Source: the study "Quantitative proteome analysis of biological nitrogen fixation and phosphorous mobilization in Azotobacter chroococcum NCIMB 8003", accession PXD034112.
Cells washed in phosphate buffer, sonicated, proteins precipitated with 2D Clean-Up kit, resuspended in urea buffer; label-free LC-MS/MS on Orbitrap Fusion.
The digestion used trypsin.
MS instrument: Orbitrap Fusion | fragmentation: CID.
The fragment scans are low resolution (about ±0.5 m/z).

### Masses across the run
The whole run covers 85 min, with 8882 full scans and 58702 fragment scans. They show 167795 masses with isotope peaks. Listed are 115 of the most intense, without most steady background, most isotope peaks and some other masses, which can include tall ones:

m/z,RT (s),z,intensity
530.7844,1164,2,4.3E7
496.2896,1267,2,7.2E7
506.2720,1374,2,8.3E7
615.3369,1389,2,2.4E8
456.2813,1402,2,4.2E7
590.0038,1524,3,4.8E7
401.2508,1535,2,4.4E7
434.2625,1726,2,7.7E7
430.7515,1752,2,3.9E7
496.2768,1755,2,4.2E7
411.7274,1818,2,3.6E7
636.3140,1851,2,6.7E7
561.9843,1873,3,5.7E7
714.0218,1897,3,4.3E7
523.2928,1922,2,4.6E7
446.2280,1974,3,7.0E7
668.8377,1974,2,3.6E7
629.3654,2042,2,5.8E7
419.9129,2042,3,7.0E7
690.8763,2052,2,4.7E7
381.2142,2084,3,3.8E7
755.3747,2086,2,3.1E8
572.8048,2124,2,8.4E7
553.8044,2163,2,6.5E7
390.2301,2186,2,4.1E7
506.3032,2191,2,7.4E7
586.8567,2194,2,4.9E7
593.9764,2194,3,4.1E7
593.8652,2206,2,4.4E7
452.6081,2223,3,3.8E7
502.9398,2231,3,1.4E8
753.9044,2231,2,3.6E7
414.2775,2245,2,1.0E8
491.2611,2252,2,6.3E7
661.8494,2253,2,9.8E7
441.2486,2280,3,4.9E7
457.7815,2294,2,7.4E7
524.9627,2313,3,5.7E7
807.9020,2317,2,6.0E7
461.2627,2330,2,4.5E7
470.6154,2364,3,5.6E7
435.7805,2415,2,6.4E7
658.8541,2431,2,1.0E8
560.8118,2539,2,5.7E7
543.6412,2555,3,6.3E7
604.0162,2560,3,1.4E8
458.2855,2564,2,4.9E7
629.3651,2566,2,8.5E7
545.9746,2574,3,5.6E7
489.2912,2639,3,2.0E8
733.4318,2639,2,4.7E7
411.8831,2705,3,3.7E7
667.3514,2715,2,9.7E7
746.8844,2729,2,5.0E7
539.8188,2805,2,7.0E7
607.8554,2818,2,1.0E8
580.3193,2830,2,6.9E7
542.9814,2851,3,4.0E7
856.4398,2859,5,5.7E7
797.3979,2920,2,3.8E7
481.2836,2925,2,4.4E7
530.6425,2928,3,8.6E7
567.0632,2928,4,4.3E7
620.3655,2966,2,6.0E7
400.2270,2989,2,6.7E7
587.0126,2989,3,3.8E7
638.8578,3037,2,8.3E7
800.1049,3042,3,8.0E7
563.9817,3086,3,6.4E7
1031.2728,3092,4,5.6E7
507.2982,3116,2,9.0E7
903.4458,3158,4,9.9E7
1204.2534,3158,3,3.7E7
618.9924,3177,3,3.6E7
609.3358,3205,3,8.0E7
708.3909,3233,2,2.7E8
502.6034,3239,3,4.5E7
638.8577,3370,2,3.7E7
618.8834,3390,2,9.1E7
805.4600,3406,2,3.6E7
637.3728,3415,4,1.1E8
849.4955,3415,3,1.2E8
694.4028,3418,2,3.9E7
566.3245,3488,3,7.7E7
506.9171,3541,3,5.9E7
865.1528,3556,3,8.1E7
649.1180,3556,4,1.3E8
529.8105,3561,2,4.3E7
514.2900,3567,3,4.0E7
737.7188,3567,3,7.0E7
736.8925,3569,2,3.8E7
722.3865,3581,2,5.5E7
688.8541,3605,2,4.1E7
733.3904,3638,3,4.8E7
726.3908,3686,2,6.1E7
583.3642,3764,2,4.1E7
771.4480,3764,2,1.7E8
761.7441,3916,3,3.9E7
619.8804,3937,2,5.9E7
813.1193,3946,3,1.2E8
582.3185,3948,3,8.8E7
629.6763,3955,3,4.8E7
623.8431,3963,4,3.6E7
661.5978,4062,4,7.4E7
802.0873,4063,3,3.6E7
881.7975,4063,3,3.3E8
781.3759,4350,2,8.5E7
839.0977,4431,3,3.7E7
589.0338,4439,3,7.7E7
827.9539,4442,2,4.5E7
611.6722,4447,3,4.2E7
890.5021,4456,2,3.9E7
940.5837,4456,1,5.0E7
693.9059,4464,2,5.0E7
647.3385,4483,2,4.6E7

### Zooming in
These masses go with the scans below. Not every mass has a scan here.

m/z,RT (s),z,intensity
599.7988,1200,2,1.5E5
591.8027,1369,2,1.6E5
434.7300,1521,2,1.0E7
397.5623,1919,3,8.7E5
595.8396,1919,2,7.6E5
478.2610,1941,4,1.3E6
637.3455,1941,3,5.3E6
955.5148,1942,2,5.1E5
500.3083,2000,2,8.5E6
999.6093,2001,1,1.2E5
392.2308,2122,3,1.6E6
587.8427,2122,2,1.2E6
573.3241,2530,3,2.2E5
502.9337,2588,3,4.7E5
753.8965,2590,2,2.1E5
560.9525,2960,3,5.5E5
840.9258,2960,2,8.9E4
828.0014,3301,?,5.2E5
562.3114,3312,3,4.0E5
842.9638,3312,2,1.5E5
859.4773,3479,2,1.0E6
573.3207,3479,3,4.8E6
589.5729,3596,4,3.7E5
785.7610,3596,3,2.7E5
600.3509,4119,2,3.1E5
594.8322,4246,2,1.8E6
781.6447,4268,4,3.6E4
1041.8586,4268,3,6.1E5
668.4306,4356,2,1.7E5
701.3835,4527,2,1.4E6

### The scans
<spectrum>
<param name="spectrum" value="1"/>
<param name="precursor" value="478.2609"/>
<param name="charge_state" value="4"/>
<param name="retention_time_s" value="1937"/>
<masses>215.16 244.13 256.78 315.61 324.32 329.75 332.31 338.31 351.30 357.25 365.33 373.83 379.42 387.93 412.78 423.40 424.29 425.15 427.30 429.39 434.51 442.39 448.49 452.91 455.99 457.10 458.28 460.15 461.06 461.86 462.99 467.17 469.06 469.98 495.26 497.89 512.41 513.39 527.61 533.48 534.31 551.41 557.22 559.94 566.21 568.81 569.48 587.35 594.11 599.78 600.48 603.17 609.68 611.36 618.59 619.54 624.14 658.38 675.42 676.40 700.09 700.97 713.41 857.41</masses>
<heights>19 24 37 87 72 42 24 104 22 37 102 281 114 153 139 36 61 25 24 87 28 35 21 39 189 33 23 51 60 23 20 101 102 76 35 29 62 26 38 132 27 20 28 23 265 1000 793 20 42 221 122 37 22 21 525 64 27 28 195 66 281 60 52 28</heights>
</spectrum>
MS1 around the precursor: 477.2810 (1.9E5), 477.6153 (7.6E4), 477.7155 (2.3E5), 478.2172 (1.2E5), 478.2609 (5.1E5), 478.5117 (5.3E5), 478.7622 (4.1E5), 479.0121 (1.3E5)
Possible identities:
- IKAAQYVAAHPGEVC[Carbamidomethyl]PAK (prob. 99%)
Interpreted peaks: y11^2 (568.81) | y12^2 (618.59) | y13^2 (700.09) | y17^3 (599.78) | b6 (675.42) | b7^2 (387.93) | y12^3 (412.78) | y10^2 or y15^3 (533.48) | b6^2 (338.31) | y13^3 (467.17) | y8^2 (429.39) | b6 isotope (676.40) | b5 (512.41) | y9^2 (497.89) | y8 (857.41) | b5 isotope (513.39)

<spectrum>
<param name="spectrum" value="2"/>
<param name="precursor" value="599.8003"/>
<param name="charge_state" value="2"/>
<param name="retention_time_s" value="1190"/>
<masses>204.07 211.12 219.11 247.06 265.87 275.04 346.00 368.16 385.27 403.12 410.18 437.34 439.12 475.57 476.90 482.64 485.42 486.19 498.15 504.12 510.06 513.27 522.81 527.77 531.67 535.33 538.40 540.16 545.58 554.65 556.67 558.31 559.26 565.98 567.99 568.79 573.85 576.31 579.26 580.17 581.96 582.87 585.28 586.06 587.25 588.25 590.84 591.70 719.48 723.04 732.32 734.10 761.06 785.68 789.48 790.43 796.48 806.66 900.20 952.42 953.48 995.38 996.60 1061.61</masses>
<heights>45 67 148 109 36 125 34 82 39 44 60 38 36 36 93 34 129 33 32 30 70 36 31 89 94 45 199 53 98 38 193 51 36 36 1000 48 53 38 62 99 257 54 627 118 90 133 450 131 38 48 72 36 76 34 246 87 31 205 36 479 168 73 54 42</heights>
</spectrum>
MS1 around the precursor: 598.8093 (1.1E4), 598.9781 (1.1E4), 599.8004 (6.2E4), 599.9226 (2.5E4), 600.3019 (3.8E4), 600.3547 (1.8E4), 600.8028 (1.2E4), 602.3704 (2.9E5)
Possible identities:
- M[Oxidation]VYGEEAKAGK (prob. 99%)
Interpreted peaks: y9 (952.42) | precursor-H2O^2 (590.84) | y8 (789.48) | y9 isotope (953.48) | a2 (219.11) | y3 (275.04) | b2 (247.06) | y9^2 (476.90) | y8 isotope (790.43) | b9 (995.38) | y7 (732.32) | b3 (410.18) | y2 (204.07) | y4 (403.12) | y4-H2O (385.27) | a4 (439.12)

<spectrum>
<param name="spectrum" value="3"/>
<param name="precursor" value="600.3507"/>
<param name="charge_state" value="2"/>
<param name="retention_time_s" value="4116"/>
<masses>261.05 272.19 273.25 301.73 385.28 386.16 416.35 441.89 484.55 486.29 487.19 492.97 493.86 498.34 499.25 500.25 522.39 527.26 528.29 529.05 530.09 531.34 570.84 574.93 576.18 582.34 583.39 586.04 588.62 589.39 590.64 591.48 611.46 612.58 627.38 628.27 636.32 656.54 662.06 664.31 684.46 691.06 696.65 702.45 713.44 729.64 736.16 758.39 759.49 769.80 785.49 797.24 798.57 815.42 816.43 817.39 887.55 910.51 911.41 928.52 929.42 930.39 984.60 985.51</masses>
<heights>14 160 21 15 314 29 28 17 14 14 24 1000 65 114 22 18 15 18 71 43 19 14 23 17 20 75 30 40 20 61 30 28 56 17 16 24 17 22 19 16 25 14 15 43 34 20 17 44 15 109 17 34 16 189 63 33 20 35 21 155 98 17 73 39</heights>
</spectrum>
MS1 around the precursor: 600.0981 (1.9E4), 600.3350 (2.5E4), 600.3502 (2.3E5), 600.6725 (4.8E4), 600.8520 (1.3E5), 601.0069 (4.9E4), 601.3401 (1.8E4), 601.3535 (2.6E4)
Possible identities:
- SGAPEFLLLPR (prob. 99%)
Interpreted peaks: y8^2 (492.97) | y3 (385.28) | b8 (815.42) | y2 (272.19) | b9 (928.52) | y4 (498.34) | b9 isotope (929.42) | y8 (984.60) | y9^2 (528.29) | b8 isotope (816.43) | b6 (589.39) | y5 (611.46) | b7 (702.45) | y8 isotope (985.51) | b9-H2O (910.51) | y3 isotope (386.16) | b7-H2O (684.46) | y4 isotope (499.25) | b9-H2O isotope (911.41) | y7 (887.55) | y5 isotope (612.58)

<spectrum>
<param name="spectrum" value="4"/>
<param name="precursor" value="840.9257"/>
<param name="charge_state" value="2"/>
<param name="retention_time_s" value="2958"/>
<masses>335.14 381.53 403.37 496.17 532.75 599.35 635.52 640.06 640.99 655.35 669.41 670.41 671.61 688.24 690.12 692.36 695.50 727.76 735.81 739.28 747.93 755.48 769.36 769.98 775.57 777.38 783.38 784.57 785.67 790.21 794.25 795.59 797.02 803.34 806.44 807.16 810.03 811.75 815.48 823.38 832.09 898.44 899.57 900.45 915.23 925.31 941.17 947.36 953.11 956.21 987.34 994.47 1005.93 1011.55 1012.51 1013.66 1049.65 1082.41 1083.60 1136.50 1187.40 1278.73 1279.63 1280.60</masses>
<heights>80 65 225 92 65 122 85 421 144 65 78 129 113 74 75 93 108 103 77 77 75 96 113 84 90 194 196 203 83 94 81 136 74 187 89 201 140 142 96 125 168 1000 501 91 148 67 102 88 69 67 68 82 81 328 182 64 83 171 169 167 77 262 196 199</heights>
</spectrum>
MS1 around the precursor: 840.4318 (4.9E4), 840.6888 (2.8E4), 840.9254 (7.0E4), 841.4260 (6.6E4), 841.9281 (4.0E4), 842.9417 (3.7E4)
Possible identities:
- C[Carbamidomethyl]LEPVALPIHSEC[Carbamidomethyl]R (prob. 90%)
Interpreted peaks: y7 (898.44) | y7 isotope (899.57) | y11^2 (640.06) | y8 (1011.55) | y11 (1278.73) | b7 or y6-H2O (783.38) | y11 isotope (1279.63) | y8 isotope (1012.51) | precursor-H2O^2 (832.09) | b6 (670.41) | b5 (599.35) | a7 (755.48) | y2 (335.14) | y5 (688.24)

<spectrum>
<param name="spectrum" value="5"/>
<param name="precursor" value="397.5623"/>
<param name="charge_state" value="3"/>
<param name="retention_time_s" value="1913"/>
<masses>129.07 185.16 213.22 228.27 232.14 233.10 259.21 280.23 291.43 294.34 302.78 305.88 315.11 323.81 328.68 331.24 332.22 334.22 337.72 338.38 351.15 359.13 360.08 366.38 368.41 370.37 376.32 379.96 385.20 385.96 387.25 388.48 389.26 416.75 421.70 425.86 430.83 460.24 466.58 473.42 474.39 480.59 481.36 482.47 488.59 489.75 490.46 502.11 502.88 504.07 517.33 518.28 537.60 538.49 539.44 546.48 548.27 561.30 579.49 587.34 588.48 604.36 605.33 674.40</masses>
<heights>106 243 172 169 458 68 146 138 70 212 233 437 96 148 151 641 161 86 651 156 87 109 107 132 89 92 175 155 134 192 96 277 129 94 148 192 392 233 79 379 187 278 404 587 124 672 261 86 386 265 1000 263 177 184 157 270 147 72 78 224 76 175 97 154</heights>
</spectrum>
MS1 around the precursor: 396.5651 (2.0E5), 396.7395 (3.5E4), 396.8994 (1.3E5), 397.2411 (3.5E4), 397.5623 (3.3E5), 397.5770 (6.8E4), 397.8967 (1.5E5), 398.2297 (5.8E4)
Possible identities:
- VKVM[Oxidation]LSGEVGR (prob. 99%)
Interpreted peaks: y5 (517.33) | b6^2 (337.72) | y3 (331.24) | y9^2 (482.47) | y2 (232.14) | b8^2 (430.83) | y10^2 (546.48) | y5 isotope (518.28) | y4 (460.24) | y6^2 (302.78) | b5 (587.34) | y6 (604.36) | b2 (228.27) | b6 (674.40) | y5^2 (259.21) | b7^2 (366.38) | b5 isotope (588.48)

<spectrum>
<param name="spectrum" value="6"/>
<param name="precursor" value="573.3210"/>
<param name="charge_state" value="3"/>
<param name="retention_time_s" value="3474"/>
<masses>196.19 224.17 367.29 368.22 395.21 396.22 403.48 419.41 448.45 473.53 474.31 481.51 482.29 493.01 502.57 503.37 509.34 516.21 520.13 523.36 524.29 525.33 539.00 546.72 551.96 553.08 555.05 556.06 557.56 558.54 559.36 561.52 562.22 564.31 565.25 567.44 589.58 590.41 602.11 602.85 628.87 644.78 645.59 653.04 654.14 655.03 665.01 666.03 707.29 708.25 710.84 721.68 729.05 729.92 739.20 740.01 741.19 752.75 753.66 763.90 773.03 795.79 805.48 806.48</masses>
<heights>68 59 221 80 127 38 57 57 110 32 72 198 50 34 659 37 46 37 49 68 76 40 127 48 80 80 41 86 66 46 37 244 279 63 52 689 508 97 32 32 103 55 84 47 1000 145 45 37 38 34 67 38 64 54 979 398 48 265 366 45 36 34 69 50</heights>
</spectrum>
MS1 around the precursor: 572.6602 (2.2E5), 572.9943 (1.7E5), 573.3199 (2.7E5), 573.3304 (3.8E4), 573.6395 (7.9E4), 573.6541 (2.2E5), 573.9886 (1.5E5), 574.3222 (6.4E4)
Possible identities:
- QLGIETDRPFSVSLR (prob. 99%)
Interpreted peaks: y11^2 (654.14) | y13^2 (739.20) | precursor-H2O^3 (567.44) | y10^2 (589.58) | y5 (561.52) | y8^2 (481.51) | b4-NH3 (395.21) | y9^2 (539.00) | b8-H2O^2 (448.45) | y4 (474.31) | y7 (805.48) | b2-H2O (224.17) | b4-NH3 isotope (396.22)

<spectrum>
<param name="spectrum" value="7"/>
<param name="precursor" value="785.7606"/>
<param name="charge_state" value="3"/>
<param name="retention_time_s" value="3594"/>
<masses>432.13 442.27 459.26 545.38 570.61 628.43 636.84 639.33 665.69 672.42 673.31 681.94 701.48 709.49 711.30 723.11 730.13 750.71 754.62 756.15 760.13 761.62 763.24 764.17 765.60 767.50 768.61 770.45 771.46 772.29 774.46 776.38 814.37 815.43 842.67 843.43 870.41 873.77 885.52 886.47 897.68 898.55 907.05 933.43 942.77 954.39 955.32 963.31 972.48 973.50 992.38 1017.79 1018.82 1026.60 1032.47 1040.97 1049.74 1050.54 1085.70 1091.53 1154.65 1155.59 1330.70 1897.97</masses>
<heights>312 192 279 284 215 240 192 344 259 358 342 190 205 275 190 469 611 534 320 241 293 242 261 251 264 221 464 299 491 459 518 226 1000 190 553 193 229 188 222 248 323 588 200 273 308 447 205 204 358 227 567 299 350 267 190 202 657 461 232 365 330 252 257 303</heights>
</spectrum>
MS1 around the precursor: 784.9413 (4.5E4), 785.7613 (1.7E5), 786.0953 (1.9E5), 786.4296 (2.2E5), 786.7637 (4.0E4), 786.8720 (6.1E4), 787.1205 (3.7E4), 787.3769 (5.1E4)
Possible identities:
- TRDVAELIGAQVLSAGEADQRR (prob. 99%)
Interpreted peaks: y20^2 (1049.74) | b8 (898.55) | y19^2 (992.38) | y16^2 (842.67) | y6 (774.46) | b21^2 (1091.53) | b6 (672.42) | b11 (1154.65) | y18^2 (942.77) | y3 (459.26) | b10 (1026.60) | b15^2 (763.24) | y12^2 (665.69) | b11 isotope (1155.59) | y5-NH3 (628.43) | y10-NH3 (1085.70) | y8-NH3 (885.52) | b7-H2O (767.50) | y17^2 (907.05) | y3-NH3 (442.27)

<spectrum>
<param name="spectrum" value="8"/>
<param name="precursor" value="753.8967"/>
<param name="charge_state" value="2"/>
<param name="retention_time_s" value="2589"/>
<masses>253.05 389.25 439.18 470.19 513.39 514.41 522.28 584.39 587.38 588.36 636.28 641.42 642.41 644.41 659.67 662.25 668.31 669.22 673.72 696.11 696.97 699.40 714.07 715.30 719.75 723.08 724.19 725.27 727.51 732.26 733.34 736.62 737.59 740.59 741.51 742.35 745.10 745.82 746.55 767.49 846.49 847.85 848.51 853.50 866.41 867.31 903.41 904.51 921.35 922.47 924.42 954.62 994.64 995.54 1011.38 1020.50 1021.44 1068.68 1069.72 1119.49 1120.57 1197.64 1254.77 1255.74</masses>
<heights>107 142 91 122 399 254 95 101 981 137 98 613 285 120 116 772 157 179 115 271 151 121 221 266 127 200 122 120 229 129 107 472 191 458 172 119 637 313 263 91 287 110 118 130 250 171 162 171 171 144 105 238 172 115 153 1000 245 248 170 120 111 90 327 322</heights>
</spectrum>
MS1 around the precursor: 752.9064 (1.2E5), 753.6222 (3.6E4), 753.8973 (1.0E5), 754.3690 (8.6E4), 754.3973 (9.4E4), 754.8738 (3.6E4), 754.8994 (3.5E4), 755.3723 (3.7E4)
Possible identities:
- DHGEGGTLVGAPLAGR (prob. 99%)
Interpreted peaks: precursor-H2O^2 (745.10) | y7 (641.42) | y8 (740.59) | y5 (513.39) | y14 (1254.77) | y14 isotope (1255.74) | precursor-NH3^2 (745.82) | y7 isotope (642.41) | b9 (866.41) | y12 (1068.68) | y10 (954.62) | y11-NH3 or b11 (994.64) | y8 isotope (741.51) | b9 isotope (867.31) | y12 isotope (1069.72) | y9 (853.50) | b9-H2O (848.51) | b2 (253.05) | y6 (584.39) | b7-H2O (636.28) | b4 (439.18) | b8 (767.49) | y13 (1197.64)

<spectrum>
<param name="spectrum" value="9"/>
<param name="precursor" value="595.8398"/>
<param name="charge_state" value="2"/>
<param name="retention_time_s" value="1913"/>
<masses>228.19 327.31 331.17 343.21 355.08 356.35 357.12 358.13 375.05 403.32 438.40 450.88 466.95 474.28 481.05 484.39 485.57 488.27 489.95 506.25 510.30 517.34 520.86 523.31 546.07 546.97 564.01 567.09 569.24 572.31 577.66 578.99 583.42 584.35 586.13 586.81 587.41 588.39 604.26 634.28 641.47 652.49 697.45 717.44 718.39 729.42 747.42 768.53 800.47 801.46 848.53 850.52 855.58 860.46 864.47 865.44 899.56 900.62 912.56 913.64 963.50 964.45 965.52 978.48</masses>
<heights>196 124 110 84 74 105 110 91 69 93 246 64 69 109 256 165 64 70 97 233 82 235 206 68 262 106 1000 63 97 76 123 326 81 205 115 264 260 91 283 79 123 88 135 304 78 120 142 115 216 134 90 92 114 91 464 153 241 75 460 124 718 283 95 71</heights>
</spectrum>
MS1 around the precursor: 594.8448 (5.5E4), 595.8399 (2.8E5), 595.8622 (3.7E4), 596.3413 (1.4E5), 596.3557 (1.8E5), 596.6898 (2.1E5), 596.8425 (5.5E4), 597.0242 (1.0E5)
Same neutral mass as scan 5, in a different charge state and at about the same time. The peaks in common include that scan's b2, y3, y5 and y6.
Possible identities:
- VKVM[Oxidation]LSGEVGR (prob. 99%)
Interpreted peaks: y9 (963.50) | y8 (864.47) | y7 (717.44) | y6 (604.26) | y9 isotope (964.45) | precursor-H2O^2 (586.81) | y5 (517.34) | b2 (228.19) | y8 isotope (865.44) | b3 (327.31) | y3 (331.17) | b4 (474.28) | b8 (860.46) | y7 isotope (718.39)

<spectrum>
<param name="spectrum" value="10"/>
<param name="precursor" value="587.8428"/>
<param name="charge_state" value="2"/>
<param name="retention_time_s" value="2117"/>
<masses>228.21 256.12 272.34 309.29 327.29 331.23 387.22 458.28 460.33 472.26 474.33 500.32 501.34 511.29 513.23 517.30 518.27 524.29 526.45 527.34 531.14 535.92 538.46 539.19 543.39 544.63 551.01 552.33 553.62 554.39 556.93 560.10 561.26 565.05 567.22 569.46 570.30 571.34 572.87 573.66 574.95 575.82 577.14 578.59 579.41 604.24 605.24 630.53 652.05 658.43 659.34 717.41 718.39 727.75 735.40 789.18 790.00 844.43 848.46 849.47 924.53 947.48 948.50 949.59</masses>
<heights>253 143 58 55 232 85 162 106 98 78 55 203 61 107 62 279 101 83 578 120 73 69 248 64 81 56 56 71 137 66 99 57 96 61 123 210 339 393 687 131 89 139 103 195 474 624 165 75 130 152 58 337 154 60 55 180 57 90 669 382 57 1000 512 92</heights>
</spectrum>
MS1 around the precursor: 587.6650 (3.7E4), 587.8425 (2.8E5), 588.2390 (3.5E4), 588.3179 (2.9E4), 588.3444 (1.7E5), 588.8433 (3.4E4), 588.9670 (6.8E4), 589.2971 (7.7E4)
Compared with scan 9, the neutral mass is about 15.99 Da lighter. Recurring here: scan 9's b2, b3, y3, y5, y6 and y7. Shifted by that mass: that scan's b4 to 458.28, b8 to 844.43, y8 to 848.46, y9 to 947.48.
Possible identities:
- VKVMLSGEVGR (prob. 99%)
Interpreted peaks: y9 (947.48) | y8 (848.46) | y6 (604.24) | y9 isotope (948.50) | b5 (571.34) | y8 isotope (849.47) | y7 (717.41) | y5 (517.30) | b2 (228.21) | y10^2 (538.46) | b3 (327.29) | y6 isotope (605.24) | y7 isotope (718.39) | b6 (658.43) | b4 (458.28) | y5 isotope (518.27) | y4 (460.33) | b8 (844.43) | y3 (331.23) | a5 (543.39) | b9^2 (472.26) | b6 isotope (659.34) | y9^2 (474.33) | b3-H2O (309.29)

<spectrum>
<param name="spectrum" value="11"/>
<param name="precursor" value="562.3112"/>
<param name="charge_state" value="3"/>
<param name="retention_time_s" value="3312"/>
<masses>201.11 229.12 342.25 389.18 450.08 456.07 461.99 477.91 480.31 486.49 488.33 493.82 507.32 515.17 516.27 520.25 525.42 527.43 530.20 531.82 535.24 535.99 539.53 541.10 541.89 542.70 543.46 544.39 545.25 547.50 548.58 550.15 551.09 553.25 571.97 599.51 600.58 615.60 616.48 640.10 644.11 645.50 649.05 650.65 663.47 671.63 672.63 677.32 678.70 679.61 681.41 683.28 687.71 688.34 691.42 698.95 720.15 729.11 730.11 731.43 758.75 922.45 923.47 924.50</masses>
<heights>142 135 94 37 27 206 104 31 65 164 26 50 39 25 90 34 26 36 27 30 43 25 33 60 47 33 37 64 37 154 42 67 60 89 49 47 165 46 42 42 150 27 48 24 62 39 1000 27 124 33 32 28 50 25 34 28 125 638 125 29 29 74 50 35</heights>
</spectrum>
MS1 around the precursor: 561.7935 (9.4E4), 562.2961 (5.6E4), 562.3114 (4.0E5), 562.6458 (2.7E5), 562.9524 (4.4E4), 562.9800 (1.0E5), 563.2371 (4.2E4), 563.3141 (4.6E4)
Possible identities:
- DLLGSGGVRVDGAVVDR (prob. 99%)
Interpreted peaks: y14^2 (672.63) | y15^2 (729.11) | y12^2 or b7 (600.58) | b5 or y15^3 (486.49) | y13^2 (644.11) | a2 (201.11) | b2 (229.12) | y15-H2O^2 (720.15) | b3 (342.25) | y11^2 (571.97) | y3 (389.18) | b10^2 (477.91) | y7 (731.43) | y4 (488.33) | b6-H2O (525.42)

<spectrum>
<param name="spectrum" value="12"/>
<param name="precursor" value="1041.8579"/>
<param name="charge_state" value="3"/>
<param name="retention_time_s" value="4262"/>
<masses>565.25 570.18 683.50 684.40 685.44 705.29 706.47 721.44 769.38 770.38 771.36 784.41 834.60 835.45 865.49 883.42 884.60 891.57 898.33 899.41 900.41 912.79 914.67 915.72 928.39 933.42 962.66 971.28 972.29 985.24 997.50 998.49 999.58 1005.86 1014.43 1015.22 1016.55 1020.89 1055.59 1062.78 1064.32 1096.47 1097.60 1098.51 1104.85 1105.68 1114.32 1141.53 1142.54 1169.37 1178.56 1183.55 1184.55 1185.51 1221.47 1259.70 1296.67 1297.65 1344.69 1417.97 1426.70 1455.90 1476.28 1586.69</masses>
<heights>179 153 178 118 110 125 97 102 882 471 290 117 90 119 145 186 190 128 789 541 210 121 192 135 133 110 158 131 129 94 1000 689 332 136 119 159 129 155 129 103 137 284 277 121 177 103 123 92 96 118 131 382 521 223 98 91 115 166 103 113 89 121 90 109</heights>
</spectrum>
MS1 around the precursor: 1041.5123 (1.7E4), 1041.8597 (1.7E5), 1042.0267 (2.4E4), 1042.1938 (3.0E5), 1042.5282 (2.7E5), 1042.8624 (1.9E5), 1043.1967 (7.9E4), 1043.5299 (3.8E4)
Possible identities:
- VGKEGVITVEEGSGLENELSVVEGM[Oxidation]QFDR (prob. 99%)
Interpreted peaks: y8 (997.50) | y6 (769.38) | y7 (898.33) | y8 isotope (998.49) | y7 isotope (899.41) | y6 isotope (770.38) | y10 (1183.55) | y9 (1096.47) | b18^2 (914.67) | b9 (883.42) | y4 (565.25) | b7 (683.50) | b6 (570.18) | b9-H2O (865.49) | b21^2 (1064.32) | b19^2 (971.28) | b23^2 (1178.56) | y15^2 (891.57) | b15 (1455.90) | b20^2 (1014.43) | b8 (784.41) | y11 (1296.67) | b27^2 (1417.97) | y22^2 (1221.47) | b11 (1141.53)

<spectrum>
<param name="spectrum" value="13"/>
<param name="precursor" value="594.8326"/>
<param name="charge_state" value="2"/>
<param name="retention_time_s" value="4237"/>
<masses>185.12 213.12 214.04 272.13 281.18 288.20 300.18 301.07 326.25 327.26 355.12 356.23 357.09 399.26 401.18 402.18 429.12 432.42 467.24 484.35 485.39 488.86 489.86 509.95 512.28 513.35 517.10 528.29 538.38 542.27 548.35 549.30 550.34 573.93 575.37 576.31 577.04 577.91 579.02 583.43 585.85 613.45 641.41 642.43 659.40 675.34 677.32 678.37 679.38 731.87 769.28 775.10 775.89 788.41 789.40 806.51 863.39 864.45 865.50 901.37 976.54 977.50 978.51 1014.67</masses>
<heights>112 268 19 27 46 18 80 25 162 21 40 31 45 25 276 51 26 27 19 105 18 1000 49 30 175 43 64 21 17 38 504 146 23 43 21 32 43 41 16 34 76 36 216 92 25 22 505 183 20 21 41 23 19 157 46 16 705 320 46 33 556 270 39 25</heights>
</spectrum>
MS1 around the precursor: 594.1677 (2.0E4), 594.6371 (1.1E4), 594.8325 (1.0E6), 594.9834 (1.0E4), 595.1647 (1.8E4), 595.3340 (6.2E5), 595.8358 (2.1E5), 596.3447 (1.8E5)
Possible identities:
- LVIWEFPER (prob. 99%)
Interpreted peaks: y7^2 (488.86) | y6 (863.39) | y7 (976.54) | y5 (677.32) | y4 (548.35) | y6 isotope (864.45) | y3 (401.18) | y7 isotope (977.50) | b2 (213.12) | b5 (641.41) | y5 isotope (678.37) | b4 (512.28) | b3 (326.25) | b6 (788.41) | y4 isotope (549.30) | a2 (185.12) | a4 (484.35) | b5 isotope (642.43) | precursor-H2O^2 (585.85) | y3 isotope (402.18) | b6 isotope (789.40) | b4 isotope (513.35) | y5-H2O (659.40)

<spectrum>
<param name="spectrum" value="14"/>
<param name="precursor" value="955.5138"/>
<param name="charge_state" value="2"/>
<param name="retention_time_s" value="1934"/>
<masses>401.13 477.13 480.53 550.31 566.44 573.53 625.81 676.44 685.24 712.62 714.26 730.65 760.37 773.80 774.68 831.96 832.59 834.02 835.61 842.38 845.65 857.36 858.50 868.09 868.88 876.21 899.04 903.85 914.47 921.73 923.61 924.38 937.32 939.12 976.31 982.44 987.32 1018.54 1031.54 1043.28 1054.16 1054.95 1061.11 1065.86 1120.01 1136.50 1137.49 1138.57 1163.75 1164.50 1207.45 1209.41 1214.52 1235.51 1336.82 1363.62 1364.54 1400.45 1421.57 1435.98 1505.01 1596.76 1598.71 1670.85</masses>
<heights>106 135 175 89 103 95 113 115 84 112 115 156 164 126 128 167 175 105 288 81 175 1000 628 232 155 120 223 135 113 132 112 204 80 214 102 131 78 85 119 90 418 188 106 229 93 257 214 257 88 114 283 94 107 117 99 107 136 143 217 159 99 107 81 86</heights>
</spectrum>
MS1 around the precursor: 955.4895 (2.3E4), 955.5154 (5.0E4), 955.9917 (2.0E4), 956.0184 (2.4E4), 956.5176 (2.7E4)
Possible identities:
- IKAAQYVAAHPGEVC[Carbamidomethyl]PAK (prob. 99%)
Interpreted peaks: y8 (857.36) | y8 isotope (858.50) | y11 (1136.50) | y17^2 (899.04) | y11 isotope (1137.49) | b8 (845.65) | y7 (760.37) | b7 (774.68) | y12 (1235.51) | b13 (1336.82) | y6-H2O (685.24)

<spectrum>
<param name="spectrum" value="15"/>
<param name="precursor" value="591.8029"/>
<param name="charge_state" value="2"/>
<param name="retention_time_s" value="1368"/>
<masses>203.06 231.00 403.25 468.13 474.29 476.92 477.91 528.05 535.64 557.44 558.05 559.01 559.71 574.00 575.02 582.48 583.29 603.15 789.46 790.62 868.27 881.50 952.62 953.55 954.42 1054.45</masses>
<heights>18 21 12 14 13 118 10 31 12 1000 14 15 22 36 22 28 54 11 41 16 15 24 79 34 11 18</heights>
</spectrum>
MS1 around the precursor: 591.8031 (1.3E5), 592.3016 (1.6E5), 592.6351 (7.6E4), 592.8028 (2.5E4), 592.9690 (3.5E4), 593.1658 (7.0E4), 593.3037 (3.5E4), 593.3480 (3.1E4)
Against scan 2, the neutral mass is about 15.99 Da lighter. Recurring here: scan 2's y4, y8, y9 and y9^2. Shifted by that mass: that scan's b2 to 231.00.
Possible identities:
- MVYGEEAKAGK (prob. 99%)
Interpreted peaks: y9^2 (476.92) | y9 (952.62) | y8 (789.46) | y9 isotope (953.55) | b2 (231.00) | y8 isotope (790.62) | y4 (403.25)

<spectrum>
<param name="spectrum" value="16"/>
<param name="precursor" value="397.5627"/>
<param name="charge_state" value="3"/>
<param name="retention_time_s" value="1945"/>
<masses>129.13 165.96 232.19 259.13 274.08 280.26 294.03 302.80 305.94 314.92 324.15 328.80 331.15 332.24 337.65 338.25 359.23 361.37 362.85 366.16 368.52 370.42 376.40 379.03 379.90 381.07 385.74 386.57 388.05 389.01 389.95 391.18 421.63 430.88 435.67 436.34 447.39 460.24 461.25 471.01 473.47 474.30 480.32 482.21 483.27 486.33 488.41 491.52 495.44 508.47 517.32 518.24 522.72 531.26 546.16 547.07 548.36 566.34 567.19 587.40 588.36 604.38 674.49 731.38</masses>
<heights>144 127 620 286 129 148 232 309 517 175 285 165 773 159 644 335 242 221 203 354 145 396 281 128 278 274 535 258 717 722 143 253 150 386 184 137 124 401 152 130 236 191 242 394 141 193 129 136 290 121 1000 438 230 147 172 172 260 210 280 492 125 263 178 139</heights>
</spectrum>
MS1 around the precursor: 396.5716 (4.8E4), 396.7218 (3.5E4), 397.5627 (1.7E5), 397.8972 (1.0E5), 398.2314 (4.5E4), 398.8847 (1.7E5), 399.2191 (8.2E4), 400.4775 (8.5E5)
Same precursor as scan 5. Shared peaks include scan 5's y2, y3, y4, y5, y5^2, y6, y6^2 and y9^2.
Possible identities:
- VKVM[Oxidation]LSGEVGR (prob. 99%)
Interpreted peaks: y5 (517.32) | y3 (331.15) | b6^2 (337.65) | y2 (232.19) | b5 (587.40) | y5 isotope (518.24) | y4 (460.24) | y9^2 (482.21) | b8^2 (430.88) | b7^2 (366.16) | y6^2 (302.80) | y5^2 (259.13) | y6 (604.38) | y7^2 (359.23) | b9^2 (480.32) | b6 (674.49) | y4 isotope (461.25) | b7 (731.38) | b5 isotope (588.36)

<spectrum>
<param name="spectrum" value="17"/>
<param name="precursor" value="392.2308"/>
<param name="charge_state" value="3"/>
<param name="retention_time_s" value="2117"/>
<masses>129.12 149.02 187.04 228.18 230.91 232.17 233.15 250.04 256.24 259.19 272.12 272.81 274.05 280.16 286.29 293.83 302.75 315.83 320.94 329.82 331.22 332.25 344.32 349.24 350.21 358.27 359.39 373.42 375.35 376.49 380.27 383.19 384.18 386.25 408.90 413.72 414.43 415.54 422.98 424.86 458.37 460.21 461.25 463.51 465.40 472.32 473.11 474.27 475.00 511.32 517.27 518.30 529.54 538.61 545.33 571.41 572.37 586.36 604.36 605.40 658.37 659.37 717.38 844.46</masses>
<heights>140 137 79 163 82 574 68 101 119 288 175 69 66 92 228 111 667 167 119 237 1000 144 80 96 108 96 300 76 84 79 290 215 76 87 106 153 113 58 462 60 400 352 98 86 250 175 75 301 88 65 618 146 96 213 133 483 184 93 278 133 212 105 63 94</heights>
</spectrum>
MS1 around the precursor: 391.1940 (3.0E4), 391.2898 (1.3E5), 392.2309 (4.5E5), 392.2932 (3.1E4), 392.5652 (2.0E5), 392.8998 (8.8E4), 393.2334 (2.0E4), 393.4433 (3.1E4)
Same neutral mass as scan 10, in a different charge state and at about the same time. Shared peaks include that scan's b9^2, y3, y4, y5, y6, y7, y9^2 and y10^2.
Possible identities:
- VKVMLSGEVGR (prob. 99%)
Interpreted peaks: y3 (331.22) | y6^2 (302.75) | y5 (517.27) | y2 (232.17) | b5 (571.41) | b8^2 (422.98) | b4 (458.37) | y4 (460.21) | y9^2 (474.27) | y7^2 (359.39) | y5^2 (259.19) | y6 (604.36) | b6^2 (329.82) | b5^2 (286.29) | y10^2 (538.61) | b6 (658.37) | b5 isotope (572.37) | b9^2 (472.32) | b2 (228.18) | b8-H2O^2 (413.72) | y5 isotope (518.30) | y6 isotope (605.40) | b6 isotope (659.37) | y4 isotope (461.25) | b7^2 (358.27) | b7-H2O^2 (349.24) | b8 (844.46) | precursor-H2O^3 (386.25) | y7 (717.38) | y8^2 (424.86)

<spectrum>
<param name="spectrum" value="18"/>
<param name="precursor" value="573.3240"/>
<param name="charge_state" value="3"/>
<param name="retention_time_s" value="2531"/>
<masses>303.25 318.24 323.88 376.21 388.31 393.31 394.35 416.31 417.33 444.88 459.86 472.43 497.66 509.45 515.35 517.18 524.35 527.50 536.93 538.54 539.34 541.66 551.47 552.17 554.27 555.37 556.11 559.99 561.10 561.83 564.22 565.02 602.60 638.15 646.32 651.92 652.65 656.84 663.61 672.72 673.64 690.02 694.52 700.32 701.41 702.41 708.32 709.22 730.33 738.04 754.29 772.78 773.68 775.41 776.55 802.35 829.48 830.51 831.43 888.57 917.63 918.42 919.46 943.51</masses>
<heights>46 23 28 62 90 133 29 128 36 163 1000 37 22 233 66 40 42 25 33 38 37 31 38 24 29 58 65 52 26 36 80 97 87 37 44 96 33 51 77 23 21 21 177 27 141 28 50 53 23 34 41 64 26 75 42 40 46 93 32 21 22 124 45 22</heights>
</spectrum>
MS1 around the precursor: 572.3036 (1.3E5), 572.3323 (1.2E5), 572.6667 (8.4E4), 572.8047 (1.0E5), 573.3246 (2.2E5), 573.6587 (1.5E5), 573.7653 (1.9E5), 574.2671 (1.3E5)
Possible identities:
- RHVPGVELEEGVLQR (prob. 99%)
Interpreted peaks: b9^2 (509.45) | b8^2 (444.88) | y6 (701.41) | b3 (393.31) | y3 (416.31) | b10-H2O^2 (565.02) | b12^2 (651.92) | y7 (830.51) | b7^2 (388.31) | b11^2 (602.60) | b7 (775.41) | y4 (515.35) | b3-NH3 (376.21) | y5-NH3 (555.37) | y2 (303.25) | b6 (646.32) | b7 isotope (776.55) | y3 isotope (417.33) | y7 isotope (831.43) | b3 isotope (394.35) | y6 isotope (702.41) | y8 (943.51) | b8 (888.57)

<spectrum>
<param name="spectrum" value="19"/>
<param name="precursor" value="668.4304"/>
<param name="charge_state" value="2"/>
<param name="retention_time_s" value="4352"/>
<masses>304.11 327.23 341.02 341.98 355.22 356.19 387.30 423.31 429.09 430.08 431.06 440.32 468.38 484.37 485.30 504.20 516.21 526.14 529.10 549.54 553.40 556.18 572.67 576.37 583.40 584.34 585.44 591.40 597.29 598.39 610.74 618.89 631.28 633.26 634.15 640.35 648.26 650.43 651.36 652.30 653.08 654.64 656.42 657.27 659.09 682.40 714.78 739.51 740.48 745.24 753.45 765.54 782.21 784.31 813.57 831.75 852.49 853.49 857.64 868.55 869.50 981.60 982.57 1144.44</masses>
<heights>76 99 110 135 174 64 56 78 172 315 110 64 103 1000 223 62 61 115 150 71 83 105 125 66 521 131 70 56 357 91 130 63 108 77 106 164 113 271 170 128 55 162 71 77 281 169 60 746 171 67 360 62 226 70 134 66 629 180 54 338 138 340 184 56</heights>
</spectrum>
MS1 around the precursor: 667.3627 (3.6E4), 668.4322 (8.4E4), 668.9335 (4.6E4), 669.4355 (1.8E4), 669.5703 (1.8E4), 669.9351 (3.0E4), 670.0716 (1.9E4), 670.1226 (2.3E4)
Possible identities:
- IAAVLEGVVPLVR (prob. 99%)
Interpreted peaks: y4 (484.37) | y7 (739.51) | b9 (852.49) | y5 (583.40) | b8 (753.45) | b6 (597.29) | y9 (981.60) | y8 (868.55) | y4 isotope (485.30) | y9 isotope (982.57) | b9 isotope (853.49) | b4 (355.22) | y7 isotope (740.48) | y6 (682.40) | y8 isotope (869.50) | y6^2 (341.98) | y5 isotope (584.34) | b5 (468.38) | a4 (327.23) | b6 isotope (598.39) | y11^2 (576.37) | a5 (440.32) | y3 (387.30)

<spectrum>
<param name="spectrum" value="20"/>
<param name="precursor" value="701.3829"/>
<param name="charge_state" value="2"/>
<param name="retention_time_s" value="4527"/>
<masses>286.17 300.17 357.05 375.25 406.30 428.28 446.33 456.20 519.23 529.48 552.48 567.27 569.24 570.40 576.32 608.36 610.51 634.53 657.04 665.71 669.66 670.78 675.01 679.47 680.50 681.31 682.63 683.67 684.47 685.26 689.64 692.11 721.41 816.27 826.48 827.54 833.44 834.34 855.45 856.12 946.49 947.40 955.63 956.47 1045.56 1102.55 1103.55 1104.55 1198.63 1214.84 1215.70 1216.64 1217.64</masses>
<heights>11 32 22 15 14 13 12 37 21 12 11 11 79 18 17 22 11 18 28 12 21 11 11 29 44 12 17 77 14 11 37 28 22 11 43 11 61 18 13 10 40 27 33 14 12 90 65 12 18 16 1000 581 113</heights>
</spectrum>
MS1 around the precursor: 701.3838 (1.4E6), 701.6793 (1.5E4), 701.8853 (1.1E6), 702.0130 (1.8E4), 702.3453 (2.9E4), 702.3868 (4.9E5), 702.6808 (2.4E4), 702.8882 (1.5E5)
Possible identities:
- WVAVLQEEFLPA (prob. 90%)
- VWAVLQEEFLPA (prob. 10%)
These differ by one swap of neighbours.
Interpreted peaks for the first candidate: y11 (1215.70) | y11 isotope (1216.64) | b9 (1102.55) | b5 (569.24) | b9 isotope (1103.55) | y7 (833.44) | b6-NH3 (680.50) | b7 (826.48) | y8 (946.49) | b4 (456.20) | b8 (955.63) | y3 (300.17) | b6-H2O (679.47) | y8 isotope (947.40) | b3 (357.05) | b5 isotope (570.40) | y7 isotope (834.34) | y5 (576.32) | b8 isotope (956.47) | b6-NH3 isotope (681.31) | b7 isotope (827.54)

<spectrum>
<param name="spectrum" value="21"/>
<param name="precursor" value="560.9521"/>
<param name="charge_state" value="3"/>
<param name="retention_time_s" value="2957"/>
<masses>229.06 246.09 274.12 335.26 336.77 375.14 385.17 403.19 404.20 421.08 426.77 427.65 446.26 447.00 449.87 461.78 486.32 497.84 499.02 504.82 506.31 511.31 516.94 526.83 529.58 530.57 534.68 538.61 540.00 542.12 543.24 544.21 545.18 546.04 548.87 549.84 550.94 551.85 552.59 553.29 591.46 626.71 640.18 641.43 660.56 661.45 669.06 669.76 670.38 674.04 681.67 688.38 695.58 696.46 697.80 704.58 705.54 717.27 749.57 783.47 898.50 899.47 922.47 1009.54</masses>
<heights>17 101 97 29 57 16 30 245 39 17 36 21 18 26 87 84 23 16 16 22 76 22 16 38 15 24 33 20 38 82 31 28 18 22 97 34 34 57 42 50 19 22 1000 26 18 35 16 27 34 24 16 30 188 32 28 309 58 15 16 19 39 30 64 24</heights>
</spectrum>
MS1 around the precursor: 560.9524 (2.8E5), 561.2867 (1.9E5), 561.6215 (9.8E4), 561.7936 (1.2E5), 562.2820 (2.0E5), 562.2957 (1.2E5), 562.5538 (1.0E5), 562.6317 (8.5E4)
Same neutral mass as scan 4, at another charge and at about the same time. Shared peaks include that scan's y2, y5, y7 and y11^2.
Possible identities:
- C[Carbamidomethyl]LEPVALPIHSEC[Carbamidomethyl]R (prob. 99%)
Interpreted peaks: y11^2 (640.18) | y12^2 (704.58) | b3 (403.19) | y12-H2O^2 (695.58) | a2 (246.09) | b2 (274.12) | y7^2 (449.87) | y9^2 (542.12) | y8^2 (506.31) | b3 isotope (404.20) | y7 (898.50) | b3-H2O (385.17) | y5 (688.38) | y2 (335.26) | b12^2 (674.04)

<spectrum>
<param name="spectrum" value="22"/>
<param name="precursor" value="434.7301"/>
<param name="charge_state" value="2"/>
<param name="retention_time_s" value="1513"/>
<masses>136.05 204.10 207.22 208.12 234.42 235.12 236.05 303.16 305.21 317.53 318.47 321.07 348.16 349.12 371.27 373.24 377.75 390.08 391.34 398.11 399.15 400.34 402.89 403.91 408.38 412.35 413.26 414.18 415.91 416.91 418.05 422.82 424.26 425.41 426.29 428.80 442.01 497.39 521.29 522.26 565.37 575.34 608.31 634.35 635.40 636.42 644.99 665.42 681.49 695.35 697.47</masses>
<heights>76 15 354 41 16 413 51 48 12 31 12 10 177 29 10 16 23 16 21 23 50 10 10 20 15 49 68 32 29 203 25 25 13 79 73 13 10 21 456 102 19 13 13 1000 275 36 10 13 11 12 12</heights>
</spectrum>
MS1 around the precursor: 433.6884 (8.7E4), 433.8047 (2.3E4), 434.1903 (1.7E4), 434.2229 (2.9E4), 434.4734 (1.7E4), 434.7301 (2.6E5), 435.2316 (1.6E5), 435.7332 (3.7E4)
Possible identities:
- AYISETGK (prob. 75%)
Interpreted peaks: y6 (634.35) | y5 (521.29) | b2 (235.12) | a2 (207.22) | y6 isotope (635.40) | b3 (348.16) | y5 isotope (522.26) | imm. Y (136.05)

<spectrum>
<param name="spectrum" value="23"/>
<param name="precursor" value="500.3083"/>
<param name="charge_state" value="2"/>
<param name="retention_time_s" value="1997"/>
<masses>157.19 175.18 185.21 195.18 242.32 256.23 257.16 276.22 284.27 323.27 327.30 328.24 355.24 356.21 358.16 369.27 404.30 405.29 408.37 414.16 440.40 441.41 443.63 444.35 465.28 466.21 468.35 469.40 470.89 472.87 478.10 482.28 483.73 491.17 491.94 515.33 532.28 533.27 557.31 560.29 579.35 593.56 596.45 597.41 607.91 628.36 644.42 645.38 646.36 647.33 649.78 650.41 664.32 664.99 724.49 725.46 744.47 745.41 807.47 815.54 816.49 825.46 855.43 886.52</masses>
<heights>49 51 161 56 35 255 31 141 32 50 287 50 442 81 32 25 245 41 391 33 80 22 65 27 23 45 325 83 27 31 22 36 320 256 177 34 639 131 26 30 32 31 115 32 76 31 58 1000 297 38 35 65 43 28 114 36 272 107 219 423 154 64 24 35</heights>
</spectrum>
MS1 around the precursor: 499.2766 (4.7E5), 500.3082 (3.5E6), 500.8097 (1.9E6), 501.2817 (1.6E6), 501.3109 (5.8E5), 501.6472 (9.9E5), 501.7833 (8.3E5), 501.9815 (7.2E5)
Possible identities:
- LAAVIQQTR (prob. 99%)
Interpreted peaks: y5 (645.38) | y4 (532.28) | b4 (355.24) | y7 (815.54) | y7^2 (408.37) | b5 (468.35) | y5 isotope (646.36) | a4 (327.30) | y6 (744.47) | precursor-H2O^2 (491.17) | b3 (256.23) | y3 (404.30) | b8-H2O (807.47) | b2 (185.21) | y7 isotope (816.49) | y2 (276.22) | y4 isotope (533.27) | b6 (596.45) | b7 (724.49) | y6 isotope (745.41) | b5 isotope (469.40) | b4 isotope (356.21) | a5 (440.40) | b8 (825.46) | y1 (175.18) | y5^2 (323.27) | y3 isotope (405.29) | b7 isotope (725.46) | y8 (886.52) | y4-NH3 (515.33) | b6-NH3 (579.35) | b6 isotope (597.41) | y5-NH3 (628.36)

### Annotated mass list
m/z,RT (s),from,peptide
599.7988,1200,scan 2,M[Oxidation]VYGEEAKAGK
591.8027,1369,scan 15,MVYGEEAKAGK
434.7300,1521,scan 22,AYISETGK (uncertain)
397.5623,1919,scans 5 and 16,VKVM[Oxidation]LSGEVGR
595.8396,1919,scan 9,VKVM[Oxidation]LSGEVGR
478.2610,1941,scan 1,IKAAQYVAAHPGEVC[Carbamidomethyl]PAK
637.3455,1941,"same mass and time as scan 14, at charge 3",IKAAQYVAAHPGEVC[Carbamidomethyl]PAK
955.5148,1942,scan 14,IKAAQYVAAHPGEVC[Carbamidomethyl]PAK
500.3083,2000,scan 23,LAAVIQQTR
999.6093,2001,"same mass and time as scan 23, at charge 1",LAAVIQQTR
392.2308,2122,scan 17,VKVMLSGEVGR
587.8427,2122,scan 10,VKVMLSGEVGR
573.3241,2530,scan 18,RHVPGVELEEGVLQR
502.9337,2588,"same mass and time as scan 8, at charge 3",DHGEGGTLVGAPLAGR
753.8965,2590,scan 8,DHGEGGTLVGAPLAGR
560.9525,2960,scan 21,C[Carbamidomethyl]LEPVALPIHSEC[Carbamidomethyl]R
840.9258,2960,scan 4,C[Carbamidomethyl]LEPVALPIHSEC[Carbamidomethyl]R
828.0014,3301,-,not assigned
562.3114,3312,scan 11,DLLGSGGVRVDGAVVDR
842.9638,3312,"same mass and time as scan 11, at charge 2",DLLGSGGVRVDGAVVDR
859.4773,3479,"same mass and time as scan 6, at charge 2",QLGIETDRPFSVSLR
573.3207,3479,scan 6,QLGIETDRPFSVSLR
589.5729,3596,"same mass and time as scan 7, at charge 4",TRDVAELIGAQVLSAGEADQRR
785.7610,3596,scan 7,TRDVAELIGAQVLSAGEADQRR
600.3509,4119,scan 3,SGAPEFLLLPR
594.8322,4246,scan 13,LVIWEFPER
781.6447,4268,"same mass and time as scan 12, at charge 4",VGKEGVITVEEGSGLENELSVVEGM[Oxidation]QFDR
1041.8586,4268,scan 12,VGKEGVITVEEGSGLENELSVVEGM[Oxidation]QFDR
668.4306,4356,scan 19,IAAVLEGVVPLVR
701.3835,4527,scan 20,WVAVLQEEFLPA